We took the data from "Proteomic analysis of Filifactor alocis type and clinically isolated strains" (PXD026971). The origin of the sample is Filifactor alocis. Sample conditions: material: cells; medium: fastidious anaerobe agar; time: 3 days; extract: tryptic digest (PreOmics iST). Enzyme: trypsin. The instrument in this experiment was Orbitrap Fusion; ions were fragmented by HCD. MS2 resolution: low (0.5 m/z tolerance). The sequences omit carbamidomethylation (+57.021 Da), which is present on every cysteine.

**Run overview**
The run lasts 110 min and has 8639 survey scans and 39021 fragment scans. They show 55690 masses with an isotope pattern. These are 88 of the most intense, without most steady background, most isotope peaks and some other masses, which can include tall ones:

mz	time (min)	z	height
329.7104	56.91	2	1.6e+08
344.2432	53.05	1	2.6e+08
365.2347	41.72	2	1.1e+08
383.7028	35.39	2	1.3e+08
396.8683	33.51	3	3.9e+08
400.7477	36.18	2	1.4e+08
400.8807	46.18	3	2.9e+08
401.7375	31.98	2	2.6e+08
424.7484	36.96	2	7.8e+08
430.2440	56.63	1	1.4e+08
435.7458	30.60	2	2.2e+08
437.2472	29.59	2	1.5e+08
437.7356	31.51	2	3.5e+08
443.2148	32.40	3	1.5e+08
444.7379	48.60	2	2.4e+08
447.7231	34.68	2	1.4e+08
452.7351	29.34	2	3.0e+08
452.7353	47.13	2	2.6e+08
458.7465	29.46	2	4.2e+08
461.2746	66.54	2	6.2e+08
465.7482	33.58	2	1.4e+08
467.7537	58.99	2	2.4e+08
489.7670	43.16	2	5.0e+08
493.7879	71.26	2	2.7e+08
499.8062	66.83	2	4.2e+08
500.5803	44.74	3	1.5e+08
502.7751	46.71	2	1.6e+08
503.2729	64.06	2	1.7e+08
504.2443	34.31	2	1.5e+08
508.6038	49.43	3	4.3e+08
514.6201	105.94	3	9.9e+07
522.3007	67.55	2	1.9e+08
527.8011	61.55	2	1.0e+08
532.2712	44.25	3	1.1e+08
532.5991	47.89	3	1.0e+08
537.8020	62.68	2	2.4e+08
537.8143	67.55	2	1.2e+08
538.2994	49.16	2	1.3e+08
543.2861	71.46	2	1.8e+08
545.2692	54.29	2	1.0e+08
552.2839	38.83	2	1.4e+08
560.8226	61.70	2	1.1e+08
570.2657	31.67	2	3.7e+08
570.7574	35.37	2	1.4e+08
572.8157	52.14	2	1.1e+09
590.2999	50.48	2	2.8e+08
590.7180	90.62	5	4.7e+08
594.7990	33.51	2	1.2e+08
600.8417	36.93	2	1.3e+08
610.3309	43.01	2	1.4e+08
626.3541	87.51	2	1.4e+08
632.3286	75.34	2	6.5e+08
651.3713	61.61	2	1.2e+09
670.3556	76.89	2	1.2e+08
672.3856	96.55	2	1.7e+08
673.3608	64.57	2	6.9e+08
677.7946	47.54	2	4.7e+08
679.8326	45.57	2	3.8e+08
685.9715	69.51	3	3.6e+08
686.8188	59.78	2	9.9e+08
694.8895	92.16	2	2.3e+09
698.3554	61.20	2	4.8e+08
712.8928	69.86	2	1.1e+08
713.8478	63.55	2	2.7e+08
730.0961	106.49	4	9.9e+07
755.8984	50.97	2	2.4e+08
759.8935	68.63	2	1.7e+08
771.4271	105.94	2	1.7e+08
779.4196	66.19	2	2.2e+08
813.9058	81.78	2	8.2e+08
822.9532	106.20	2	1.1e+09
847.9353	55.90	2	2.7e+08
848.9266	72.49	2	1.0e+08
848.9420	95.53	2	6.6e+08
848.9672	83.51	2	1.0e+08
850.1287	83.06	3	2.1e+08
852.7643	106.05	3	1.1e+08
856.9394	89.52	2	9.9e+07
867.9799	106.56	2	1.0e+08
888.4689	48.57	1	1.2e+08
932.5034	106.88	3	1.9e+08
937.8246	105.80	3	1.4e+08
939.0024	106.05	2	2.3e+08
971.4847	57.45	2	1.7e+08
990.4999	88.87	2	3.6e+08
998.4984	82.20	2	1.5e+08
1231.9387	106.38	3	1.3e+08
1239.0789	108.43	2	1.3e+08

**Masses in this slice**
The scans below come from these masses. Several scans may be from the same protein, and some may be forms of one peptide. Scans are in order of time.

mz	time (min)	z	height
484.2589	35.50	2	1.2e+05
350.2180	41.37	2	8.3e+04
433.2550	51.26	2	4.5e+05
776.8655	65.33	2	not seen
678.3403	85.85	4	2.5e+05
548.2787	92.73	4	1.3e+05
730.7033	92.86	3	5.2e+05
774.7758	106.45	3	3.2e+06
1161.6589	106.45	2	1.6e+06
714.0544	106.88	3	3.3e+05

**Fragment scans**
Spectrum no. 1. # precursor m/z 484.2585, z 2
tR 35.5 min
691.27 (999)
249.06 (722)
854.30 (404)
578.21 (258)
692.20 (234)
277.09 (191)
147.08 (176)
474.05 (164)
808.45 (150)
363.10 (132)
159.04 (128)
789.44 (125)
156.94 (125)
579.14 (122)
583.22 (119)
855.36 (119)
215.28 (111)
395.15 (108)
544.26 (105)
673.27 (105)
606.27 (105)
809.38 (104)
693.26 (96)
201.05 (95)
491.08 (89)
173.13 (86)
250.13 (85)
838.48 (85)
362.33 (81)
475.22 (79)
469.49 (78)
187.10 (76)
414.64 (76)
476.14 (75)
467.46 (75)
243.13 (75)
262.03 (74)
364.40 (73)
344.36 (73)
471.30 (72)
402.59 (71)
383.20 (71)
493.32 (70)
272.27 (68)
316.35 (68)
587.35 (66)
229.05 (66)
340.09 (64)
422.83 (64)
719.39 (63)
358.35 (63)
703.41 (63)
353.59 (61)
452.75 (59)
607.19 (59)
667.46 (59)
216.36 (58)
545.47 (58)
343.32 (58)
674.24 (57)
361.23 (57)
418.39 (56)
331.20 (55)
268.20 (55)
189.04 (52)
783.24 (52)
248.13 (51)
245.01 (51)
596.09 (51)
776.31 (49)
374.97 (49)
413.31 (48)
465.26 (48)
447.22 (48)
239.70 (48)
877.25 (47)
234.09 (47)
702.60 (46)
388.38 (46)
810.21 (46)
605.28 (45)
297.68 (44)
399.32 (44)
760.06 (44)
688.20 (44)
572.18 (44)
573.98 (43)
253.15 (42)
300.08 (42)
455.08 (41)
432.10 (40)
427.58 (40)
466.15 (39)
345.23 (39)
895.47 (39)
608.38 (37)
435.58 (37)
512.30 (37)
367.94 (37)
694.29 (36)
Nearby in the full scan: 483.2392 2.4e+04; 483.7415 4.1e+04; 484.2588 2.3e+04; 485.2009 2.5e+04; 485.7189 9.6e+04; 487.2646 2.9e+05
Candidate: LYLSQTDK
Assignment confidence: high, 98%
Not ruled out: none in contention
From: PspC domain protein (HMPREF0389_01235, D6GSZ8)
Labelled peaks: y1 = 147.08 | y2-17 = 245.01 | a2 = 249.06 | y2 = 262.03 | b2 = 277.09 | y3 = 363.10 | y4 = 491.08 | y5 = 578.21 | y5 13C = 579.14 | b5 = 605.28 | y6-18 = 673.27 | y6 = 691.27 | y6 13C = 692.20 | y7 = 854.30 | y7 13C = 855.36

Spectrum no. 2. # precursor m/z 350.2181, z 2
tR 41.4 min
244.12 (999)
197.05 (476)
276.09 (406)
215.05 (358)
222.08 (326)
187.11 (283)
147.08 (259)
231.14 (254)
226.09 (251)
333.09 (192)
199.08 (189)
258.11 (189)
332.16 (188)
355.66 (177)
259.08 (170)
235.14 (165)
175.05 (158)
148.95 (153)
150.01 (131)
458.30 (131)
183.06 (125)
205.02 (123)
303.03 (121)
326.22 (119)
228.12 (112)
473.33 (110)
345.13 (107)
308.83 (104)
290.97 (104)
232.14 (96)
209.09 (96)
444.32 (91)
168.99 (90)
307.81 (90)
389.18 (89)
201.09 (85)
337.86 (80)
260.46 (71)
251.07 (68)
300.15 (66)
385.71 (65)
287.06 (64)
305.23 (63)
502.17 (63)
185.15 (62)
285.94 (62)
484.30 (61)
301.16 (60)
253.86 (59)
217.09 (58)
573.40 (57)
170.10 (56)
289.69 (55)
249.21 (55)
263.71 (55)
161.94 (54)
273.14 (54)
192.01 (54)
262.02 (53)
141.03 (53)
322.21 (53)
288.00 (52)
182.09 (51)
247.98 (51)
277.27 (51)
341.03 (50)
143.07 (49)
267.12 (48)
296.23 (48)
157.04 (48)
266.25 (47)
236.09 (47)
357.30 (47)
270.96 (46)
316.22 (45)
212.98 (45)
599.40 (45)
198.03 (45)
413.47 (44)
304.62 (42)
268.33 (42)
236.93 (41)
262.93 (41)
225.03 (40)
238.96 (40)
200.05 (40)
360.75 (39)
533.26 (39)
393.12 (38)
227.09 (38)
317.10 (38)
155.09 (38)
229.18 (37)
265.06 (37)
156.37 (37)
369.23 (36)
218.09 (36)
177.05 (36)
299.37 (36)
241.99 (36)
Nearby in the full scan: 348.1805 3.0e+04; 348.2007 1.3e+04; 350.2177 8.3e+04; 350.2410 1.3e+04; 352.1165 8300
Candidate: no confident match

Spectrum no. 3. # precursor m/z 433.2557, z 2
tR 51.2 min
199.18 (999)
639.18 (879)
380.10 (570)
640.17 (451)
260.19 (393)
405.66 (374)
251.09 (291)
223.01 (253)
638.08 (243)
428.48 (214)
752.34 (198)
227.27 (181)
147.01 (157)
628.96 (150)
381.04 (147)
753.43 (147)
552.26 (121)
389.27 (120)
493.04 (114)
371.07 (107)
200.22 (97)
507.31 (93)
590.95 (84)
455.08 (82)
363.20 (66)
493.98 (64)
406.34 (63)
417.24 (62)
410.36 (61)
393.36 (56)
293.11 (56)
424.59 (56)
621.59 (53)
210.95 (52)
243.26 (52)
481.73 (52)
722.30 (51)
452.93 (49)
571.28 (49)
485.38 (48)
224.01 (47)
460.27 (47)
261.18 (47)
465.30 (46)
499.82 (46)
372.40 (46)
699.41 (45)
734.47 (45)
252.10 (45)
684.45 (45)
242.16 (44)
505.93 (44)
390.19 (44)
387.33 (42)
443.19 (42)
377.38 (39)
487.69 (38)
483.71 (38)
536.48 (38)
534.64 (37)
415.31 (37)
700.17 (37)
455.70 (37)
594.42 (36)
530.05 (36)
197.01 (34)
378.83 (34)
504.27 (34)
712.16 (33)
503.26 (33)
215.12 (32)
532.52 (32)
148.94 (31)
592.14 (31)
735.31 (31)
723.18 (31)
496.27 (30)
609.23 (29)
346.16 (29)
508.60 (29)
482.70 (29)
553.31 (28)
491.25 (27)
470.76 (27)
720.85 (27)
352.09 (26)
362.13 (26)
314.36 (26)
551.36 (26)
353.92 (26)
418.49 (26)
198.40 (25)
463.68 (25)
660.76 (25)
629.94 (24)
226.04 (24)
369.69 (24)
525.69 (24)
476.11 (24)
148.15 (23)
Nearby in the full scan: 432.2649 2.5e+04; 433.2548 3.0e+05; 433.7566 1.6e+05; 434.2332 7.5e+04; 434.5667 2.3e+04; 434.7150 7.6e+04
Candidate: LISYELK
Assignment confidence: fairly high, 95%
Not ruled out: none in contention
From: Uncharacterized protein (HMPREF0389_01509, D6GTS0)
Labelled peaks: y1 = 147.01 | a2 = 199.18 | b2 = 227.27 | y2 = 260.19 | y3 = 389.27 | y3 13C = 390.19 | y4 = 552.26 | y4 13C = 553.31 | y5 = 639.18 | y5 13C = 640.17 | y6 = 752.34

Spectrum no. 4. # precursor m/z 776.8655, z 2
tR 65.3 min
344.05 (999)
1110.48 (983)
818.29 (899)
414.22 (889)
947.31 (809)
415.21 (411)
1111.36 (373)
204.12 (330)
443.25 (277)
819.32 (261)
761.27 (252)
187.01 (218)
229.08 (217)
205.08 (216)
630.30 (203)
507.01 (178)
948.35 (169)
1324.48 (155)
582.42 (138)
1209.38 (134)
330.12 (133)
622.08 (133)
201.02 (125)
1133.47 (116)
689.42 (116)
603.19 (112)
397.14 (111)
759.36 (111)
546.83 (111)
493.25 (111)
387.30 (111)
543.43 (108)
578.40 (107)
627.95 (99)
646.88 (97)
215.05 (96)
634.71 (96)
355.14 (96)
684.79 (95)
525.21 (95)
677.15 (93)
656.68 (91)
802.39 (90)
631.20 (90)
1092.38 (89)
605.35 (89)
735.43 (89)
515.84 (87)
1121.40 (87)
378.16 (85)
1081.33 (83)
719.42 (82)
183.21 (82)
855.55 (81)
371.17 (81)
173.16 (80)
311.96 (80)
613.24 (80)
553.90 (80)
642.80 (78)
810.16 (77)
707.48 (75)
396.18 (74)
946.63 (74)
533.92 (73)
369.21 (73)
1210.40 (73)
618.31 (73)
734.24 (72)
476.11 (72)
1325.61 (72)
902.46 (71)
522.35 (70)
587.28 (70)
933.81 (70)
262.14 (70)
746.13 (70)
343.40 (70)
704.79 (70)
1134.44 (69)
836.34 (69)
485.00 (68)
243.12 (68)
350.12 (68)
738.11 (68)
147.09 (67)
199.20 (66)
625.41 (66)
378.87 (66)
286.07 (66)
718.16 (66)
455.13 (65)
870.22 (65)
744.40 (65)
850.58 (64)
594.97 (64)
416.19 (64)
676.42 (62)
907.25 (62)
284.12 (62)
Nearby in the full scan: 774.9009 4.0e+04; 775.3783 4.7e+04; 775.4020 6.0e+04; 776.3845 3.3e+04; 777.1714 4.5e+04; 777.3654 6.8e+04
Candidate: unidentified

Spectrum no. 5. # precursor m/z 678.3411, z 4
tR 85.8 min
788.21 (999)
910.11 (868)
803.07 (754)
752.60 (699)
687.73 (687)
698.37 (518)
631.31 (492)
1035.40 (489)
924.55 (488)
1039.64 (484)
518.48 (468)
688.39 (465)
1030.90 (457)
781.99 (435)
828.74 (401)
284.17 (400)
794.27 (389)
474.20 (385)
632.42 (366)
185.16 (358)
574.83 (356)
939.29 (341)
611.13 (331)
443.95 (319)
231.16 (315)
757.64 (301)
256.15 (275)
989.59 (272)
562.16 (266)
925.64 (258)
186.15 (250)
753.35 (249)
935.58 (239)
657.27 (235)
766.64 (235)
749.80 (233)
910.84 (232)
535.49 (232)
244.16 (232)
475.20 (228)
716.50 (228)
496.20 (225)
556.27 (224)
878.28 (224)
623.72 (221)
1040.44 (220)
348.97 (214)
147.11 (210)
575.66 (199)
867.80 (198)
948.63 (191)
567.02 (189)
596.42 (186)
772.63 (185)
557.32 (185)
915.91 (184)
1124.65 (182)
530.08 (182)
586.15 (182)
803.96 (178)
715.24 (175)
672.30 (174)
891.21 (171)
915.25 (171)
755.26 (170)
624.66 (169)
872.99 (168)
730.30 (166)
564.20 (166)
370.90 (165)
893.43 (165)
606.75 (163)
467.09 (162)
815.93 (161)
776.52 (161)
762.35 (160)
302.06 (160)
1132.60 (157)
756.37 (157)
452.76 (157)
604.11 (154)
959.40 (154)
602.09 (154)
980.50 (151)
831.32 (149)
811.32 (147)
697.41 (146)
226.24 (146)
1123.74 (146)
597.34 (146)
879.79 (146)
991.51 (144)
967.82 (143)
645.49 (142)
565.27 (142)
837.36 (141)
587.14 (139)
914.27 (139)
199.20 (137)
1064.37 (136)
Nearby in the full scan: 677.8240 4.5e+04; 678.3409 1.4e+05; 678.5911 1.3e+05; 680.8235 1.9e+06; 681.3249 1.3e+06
Candidate: YGQPWTENETELILSHLSHPMVK selected as M+1
Assignment confidence: high, 99%
Not ruled out: none in contention
From: Anaerobic ribonucleoside-triphosphate reductase-activating protein (nrdG, D6GQE1)
Labelled peaks: y1 = 147.11 | b3 = 348.97 | y4 = 474.20 | y9^2 = 518.48 | y10^2 = 574.83 | y5 = 611.13 | y11^2 = 631.31 | y12^2 = 687.73 | y6 = 698.37 | b6-18 = 715.24 | y13^2 = 752.60 | y14^2 = 803.07 | y7 = 811.32 | y16^2 = 924.55 | y8 = 948.63 | y9 = 1035.40 | y18^2 = 1039.64 | y19^2 = 1132.60

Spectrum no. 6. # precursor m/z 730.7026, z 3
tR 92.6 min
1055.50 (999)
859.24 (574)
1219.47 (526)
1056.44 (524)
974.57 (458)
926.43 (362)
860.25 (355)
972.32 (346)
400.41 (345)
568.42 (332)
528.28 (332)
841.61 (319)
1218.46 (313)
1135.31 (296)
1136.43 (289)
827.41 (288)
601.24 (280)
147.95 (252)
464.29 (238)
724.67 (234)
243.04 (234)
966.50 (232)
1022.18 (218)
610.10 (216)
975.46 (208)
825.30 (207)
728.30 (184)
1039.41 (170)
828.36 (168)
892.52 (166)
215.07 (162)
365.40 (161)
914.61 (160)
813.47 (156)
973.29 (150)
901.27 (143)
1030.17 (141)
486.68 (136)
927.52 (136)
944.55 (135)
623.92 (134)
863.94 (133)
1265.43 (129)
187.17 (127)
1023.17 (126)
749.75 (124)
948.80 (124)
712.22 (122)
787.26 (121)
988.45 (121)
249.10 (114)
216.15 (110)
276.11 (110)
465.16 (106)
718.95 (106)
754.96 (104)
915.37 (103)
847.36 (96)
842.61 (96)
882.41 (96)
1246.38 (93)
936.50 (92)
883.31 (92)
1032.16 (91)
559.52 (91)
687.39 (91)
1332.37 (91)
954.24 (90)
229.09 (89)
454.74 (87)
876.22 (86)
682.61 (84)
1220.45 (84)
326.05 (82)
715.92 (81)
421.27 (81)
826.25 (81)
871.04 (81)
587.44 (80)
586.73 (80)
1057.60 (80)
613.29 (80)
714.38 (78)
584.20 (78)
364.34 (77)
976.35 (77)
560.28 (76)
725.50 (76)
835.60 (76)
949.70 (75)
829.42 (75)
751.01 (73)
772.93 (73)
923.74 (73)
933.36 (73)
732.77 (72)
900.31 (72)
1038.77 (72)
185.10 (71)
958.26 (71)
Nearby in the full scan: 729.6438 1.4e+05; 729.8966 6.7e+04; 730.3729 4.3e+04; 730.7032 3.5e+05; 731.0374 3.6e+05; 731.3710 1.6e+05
Candidate: LETIRDVVEYIEEHTSKE
Assignment confidence: high, 99%
Not ruled out: none in contention
From: Acyl carrier protein (acpP, D6GR31)
Labelled peaks: y1 = 147.95 | a2 = 215.07 | b2 = 243.04 | y2 = 276.11 | b3-18 = 326.05 | y8^2 = 486.68 | b9^2 = 528.28 | y9^2 = 568.42 | y5-17 = 584.20 | y5 = 601.24 | b5 = 613.29 | y6-18 = 712.22 | parent-18^3 = 724.67 | b6 = 728.30 | b7 = 827.41 | b7 13C = 828.36 | y7 = 859.24 | y7 13C = 860.25 | b14^2 = 863.94 | b15^2 = 914.61 | y15^2 = 923.74 | b8 = 926.43 | b8 13C = 927.52 | y8 = 972.32 | y8 13C = 973.29 | y16^2 = 974.57 | b17^2 = 1022.18 | y17^2 = 1039.41 | b9 = 1055.50 | b9 13C = 1056.44 | b10 = 1218.46

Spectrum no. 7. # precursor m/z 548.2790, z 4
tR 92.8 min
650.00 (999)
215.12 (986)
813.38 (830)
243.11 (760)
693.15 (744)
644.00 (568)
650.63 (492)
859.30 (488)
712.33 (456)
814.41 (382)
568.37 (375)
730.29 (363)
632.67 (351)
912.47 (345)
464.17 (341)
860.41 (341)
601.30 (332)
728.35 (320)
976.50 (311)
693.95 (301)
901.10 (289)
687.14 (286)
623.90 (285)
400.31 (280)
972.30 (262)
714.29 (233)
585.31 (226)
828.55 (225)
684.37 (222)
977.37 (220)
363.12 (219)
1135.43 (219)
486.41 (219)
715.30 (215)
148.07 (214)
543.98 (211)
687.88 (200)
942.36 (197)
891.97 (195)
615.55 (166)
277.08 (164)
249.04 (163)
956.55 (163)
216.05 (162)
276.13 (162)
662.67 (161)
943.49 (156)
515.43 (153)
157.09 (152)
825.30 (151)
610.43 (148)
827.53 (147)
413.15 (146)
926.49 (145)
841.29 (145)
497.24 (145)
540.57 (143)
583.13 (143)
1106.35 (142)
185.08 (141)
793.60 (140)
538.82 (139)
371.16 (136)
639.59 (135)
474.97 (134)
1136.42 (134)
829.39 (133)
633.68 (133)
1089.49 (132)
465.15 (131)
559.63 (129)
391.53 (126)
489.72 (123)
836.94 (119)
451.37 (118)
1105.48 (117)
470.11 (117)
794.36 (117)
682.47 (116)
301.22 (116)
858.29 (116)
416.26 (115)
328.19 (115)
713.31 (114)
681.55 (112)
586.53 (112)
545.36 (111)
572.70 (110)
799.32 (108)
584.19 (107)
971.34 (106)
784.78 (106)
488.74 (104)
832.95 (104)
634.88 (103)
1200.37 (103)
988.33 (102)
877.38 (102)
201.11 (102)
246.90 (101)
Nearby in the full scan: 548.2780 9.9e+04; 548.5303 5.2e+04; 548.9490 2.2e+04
Same neutral mass as scan 6, at another charge and at about the same time. Recurring here: scan 6's b6, b8, y1, y2, y5, y7, y8 and y9^2.
Candidate: LETIRDVVEYIEEHTSKE
Assignment confidence: high, 99%
Not ruled out: none in contention
From: Acyl carrier protein (acpP, D6GR31)
Labelled peaks: y1 = 148.07 | a2 = 215.12 | b2 = 243.11 | y2 = 276.13 | y5^2 = 301.22 | y3 = 363.12 | y4 = 464.17 | y4 13C = 465.15 | y9^2 = 568.37 | a5 = 585.31 | y5 = 601.30 | y10^2 = 632.67 | y16^3 = 650.00 | y11^2 = 682.47 | y17^3 = 693.15 | b6 = 728.35 | y6 = 730.29 | y7-18 = 841.29 | y7 = 859.30 | y7 13C = 860.41 | b8 = 926.49 | y8 = 972.30 | y9 = 1135.43 | y9 13C = 1136.42

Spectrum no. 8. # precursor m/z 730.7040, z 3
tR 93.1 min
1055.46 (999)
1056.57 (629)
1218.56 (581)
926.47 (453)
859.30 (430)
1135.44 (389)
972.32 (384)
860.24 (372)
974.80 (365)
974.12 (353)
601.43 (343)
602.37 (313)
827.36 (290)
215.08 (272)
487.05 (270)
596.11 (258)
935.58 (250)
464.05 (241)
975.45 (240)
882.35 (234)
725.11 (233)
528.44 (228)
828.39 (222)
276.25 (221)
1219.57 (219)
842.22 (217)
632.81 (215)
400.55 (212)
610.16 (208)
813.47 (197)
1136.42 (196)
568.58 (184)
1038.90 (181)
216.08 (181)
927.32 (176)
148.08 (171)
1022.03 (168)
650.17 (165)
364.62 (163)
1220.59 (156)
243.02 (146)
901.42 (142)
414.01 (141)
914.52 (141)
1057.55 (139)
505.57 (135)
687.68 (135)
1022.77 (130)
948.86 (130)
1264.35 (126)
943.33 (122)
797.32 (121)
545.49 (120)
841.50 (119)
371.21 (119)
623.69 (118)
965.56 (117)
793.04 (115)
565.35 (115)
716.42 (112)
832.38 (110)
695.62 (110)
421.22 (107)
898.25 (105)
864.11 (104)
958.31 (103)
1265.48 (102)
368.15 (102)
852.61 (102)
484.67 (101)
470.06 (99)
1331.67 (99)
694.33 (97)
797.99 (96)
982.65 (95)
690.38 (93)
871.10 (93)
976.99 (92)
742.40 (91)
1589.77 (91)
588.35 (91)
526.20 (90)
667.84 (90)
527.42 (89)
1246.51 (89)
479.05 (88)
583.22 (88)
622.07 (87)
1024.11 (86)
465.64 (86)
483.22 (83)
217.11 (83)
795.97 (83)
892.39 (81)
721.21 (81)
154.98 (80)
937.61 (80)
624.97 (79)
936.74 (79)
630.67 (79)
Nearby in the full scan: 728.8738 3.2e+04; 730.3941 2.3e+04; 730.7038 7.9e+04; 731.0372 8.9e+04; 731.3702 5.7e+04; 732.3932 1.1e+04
Same neutral mass as scan 7, at another charge and at about the same time. Shared peaks include that scan's b2, b8, y1, y7, y8, y9 and y10^2.
Candidate: LETIRDVVEYIEEHTSKE
Assignment confidence: high, 99%
Not ruled out: none in contention
From: Acyl carrier protein (acpP, D6GR31)
Labelled peaks: y1 = 148.08 | a2 = 215.08 | b2 = 243.02 | b6^2 = 364.62 | y4 or b8^2 = 464.05 | b9^2 = 528.44 | y5-18 = 583.22 | y10^2 = 632.81 | b7 = 827.36 | y7 = 859.30 | b14^2 = 864.11 | b15^2 = 914.52 | b8 = 926.47 | b8 13C = 927.32 | b16-18^2 = 948.86 | y8 = 972.32 | y16^2 = 974.80 | b17^2 = 1022.03 | y17^2 = 1038.90 | b9 = 1055.46 | b9 13C = 1056.57 | y9 = 1135.44 | y9 13C = 1136.42 | b10 = 1218.56 | b10 13C = 1219.57 | y10-18 = 1246.51 | b11 = 1331.67 | b13 = 1589.77

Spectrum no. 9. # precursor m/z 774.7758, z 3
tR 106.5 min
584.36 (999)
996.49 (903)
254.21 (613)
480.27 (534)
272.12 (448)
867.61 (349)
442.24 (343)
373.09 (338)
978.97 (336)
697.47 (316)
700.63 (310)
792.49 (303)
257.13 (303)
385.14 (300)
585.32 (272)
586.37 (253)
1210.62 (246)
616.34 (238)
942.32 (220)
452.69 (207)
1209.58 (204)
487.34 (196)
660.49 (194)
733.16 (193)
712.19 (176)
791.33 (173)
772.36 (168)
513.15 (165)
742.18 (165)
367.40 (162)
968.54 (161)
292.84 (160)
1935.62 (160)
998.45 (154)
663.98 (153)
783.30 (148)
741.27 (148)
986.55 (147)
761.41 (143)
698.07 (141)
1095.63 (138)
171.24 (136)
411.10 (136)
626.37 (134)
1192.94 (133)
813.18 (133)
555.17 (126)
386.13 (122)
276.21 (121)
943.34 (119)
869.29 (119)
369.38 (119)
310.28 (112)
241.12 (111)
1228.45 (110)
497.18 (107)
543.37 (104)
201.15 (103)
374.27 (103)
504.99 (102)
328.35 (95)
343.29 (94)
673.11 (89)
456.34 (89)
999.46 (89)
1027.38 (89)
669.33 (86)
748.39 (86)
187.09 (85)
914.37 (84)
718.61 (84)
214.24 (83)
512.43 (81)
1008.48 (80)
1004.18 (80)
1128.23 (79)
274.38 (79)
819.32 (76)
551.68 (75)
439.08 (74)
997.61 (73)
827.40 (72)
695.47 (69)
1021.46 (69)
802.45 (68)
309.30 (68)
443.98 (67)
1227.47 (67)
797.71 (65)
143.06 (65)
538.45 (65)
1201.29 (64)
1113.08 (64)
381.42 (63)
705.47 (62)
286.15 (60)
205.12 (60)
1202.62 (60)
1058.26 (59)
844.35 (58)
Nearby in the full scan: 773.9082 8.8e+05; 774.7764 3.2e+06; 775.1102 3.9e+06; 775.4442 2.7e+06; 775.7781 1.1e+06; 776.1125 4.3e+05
Candidate: GLTILGGEPFQNVEGLLPVLQK
Assignment confidence: high, 99%
Not ruled out: none in contention
From: Anaerobic ribonucleoside-triphosphate reductase-activating protein (nrdG, D6GQE1)
Labelled peaks: a2 = 143.06 | b2 = 171.24 | b3-18 = 254.21 | y2-18 = 257.13 | b3 = 272.12 | y5^2 = 292.84 | b4 = 385.14 | b5-18 = 480.27 | y4 = 487.34 | b6 = 555.17 | y5 = 584.36 | y5 13C = 585.32 | y12-18^2 = 660.49 | b13^2 = 663.98 | y12^2 = 669.33 | y6 = 697.47 | b8 = 741.27 | y14^2 = 791.33 | y7-18 = 792.49 | y8 = 867.61 | y9 = 996.49 | y9 13C = 997.61 | y10 = 1095.63 | y11 or b12-18 = 1209.58 | b12 = 1227.47

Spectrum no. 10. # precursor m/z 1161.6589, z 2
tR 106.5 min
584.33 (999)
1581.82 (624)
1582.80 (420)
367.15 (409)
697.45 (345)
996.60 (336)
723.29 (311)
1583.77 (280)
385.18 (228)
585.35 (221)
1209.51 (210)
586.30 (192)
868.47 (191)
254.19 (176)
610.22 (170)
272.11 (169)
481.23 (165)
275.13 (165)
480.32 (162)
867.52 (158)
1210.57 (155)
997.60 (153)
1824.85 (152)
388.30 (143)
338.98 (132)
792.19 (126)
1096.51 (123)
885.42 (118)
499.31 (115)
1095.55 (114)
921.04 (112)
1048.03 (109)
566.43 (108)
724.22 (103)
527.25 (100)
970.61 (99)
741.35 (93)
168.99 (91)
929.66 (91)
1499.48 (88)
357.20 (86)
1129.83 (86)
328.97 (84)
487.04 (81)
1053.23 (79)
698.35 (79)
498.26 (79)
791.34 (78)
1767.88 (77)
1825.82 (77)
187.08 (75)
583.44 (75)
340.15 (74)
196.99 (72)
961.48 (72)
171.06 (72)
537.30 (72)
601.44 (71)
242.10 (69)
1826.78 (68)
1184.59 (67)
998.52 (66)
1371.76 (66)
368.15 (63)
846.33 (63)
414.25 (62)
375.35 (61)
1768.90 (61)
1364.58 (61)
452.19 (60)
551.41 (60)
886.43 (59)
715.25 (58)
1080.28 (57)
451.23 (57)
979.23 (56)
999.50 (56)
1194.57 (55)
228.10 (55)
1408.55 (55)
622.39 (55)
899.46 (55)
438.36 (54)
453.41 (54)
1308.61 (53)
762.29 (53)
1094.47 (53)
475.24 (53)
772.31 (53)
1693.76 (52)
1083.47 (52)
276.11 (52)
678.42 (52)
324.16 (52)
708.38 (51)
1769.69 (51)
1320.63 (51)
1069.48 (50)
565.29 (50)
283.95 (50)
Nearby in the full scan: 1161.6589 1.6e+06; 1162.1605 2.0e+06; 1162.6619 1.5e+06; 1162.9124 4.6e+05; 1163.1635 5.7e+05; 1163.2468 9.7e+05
Same neutral mass as scan 9, at another charge and at about the same time. Recurring here: that scan's b3, b4, b8, y5, y6, y8, y9 and y14^2.
Candidate: GLTILGGEPFQNVEGLLPVLQK
Assignment confidence: high, 99%
Not ruled out: none in contention
From: Anaerobic ribonucleoside-triphosphate reductase-activating protein (nrdG, D6GQE1)
Labelled peaks: b2 = 171.06 | b3-18 = 254.19 | b3 = 272.11 | y2 = 275.13 | a4 = 357.20 | b4-18 = 367.15 | b4 = 385.18 | y3 = 388.30 | b5-18 = 480.32 | b5-17 = 481.23 | b5 = 498.26 | a6 = 527.25 | b6-18 = 537.30 | y5 = 584.33 | y5 13C = 585.35 | y6 = 697.45 | y6 13C = 698.35 | b8-18 = 723.29 | b8-18 13C = 724.22 | b8 = 741.35 | y14^2 = 791.34 | y8 = 867.52 | y9 = 996.60 | y9 13C = 997.60 | y10 or b11-18 = 1095.55 | b11-17 = 1096.51 | b12-18 or y11 = 1209.51 | b13-18 = 1308.61 | y12-17 = 1320.63 | y14 = 1581.82 | y14 13C = 1582.80 | y16 = 1767.88 | y16 13C = 1768.90 | y17 = 1824.85 | y17 13C = 1825.82

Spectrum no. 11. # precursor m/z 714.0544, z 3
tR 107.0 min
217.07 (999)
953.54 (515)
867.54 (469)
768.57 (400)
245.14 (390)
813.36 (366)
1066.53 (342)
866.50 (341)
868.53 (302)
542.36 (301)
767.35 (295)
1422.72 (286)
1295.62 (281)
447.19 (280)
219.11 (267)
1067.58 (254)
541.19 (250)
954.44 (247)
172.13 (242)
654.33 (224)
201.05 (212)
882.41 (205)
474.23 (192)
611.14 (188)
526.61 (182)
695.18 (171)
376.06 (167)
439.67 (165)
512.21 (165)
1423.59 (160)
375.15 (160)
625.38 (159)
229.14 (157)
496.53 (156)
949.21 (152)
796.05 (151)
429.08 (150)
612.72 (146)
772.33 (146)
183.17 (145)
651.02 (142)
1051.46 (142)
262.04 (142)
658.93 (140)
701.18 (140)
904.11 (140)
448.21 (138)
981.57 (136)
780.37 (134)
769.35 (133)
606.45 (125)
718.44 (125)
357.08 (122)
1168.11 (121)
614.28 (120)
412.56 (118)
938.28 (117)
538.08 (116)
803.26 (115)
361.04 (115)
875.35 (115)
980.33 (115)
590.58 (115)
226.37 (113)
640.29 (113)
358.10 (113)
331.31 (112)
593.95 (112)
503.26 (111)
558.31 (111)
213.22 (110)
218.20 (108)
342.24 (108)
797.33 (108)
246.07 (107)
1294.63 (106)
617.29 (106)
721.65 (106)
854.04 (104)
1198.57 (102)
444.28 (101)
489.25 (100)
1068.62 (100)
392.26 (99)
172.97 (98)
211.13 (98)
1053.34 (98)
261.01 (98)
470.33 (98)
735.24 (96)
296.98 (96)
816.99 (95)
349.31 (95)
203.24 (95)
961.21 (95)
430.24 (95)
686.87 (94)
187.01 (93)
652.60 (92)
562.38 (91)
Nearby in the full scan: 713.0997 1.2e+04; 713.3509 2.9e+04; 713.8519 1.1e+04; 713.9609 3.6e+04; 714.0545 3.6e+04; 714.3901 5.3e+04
Candidate: MIFNVIQDIIAEQLHIDK
Assignment confidence: high, 99%
Not ruled out: none in contention
From: Acyl carrier protein (acpP, D6GR31)
Labelled peaks: a2 = 217.07 | b2 = 245.14 | y2 = 262.04 | y3 = 375.15 | b3 = 392.26 | y4 = 512.21 | y10^2 = 590.58 | y5 = 625.38 | b6 = 718.44 | y13^2 = 768.57 | y7 = 882.41 | y8 = 953.54 | y8 13C = 954.44 | y9 = 1066.53 | y9 13C = 1067.58 | y11 = 1294.63 | y12 = 1422.72 | y12 13C = 1423.59

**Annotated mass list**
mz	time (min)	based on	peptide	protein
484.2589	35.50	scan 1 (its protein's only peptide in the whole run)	LYLSQTDK	PspC domain protein (D6GSZ8) (rests on one peptide)
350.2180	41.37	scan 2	unassigned	-
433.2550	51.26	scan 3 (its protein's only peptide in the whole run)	LISYELK	Uncharacterized protein (D6GTS0) (rests on one peptide)
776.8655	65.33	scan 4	unassigned	-
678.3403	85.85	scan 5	YGQPWTENETELILSHLSHPMVK selected as M+1	nrdG
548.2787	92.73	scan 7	LETIRDVVEYIEEHTSKE	acpP
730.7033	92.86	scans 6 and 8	LETIRDVVEYIEEHTSKE	acpP
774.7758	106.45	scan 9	GLTILGGEPFQNVEGLLPVLQK	nrdG
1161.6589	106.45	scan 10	GLTILGGEPFQNVEGLLPVLQK	nrdG
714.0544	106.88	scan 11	MIFNVIQDIIAEQLHIDK	acpP

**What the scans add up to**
- Scans 5, 9 and 10: 2 peptides of Anaerobic ribonucleoside-triphosphate reductase-activating protein (nrdG, D6GQE1). These scans cover residues 43-87 of its 166 residues.
- Scans 6, 7, 8 and 11: 2 peptides of Acyl carrier protein (acpP, D6GR31). These scans cover residues 11-28 and 71-88 of its 88 residues.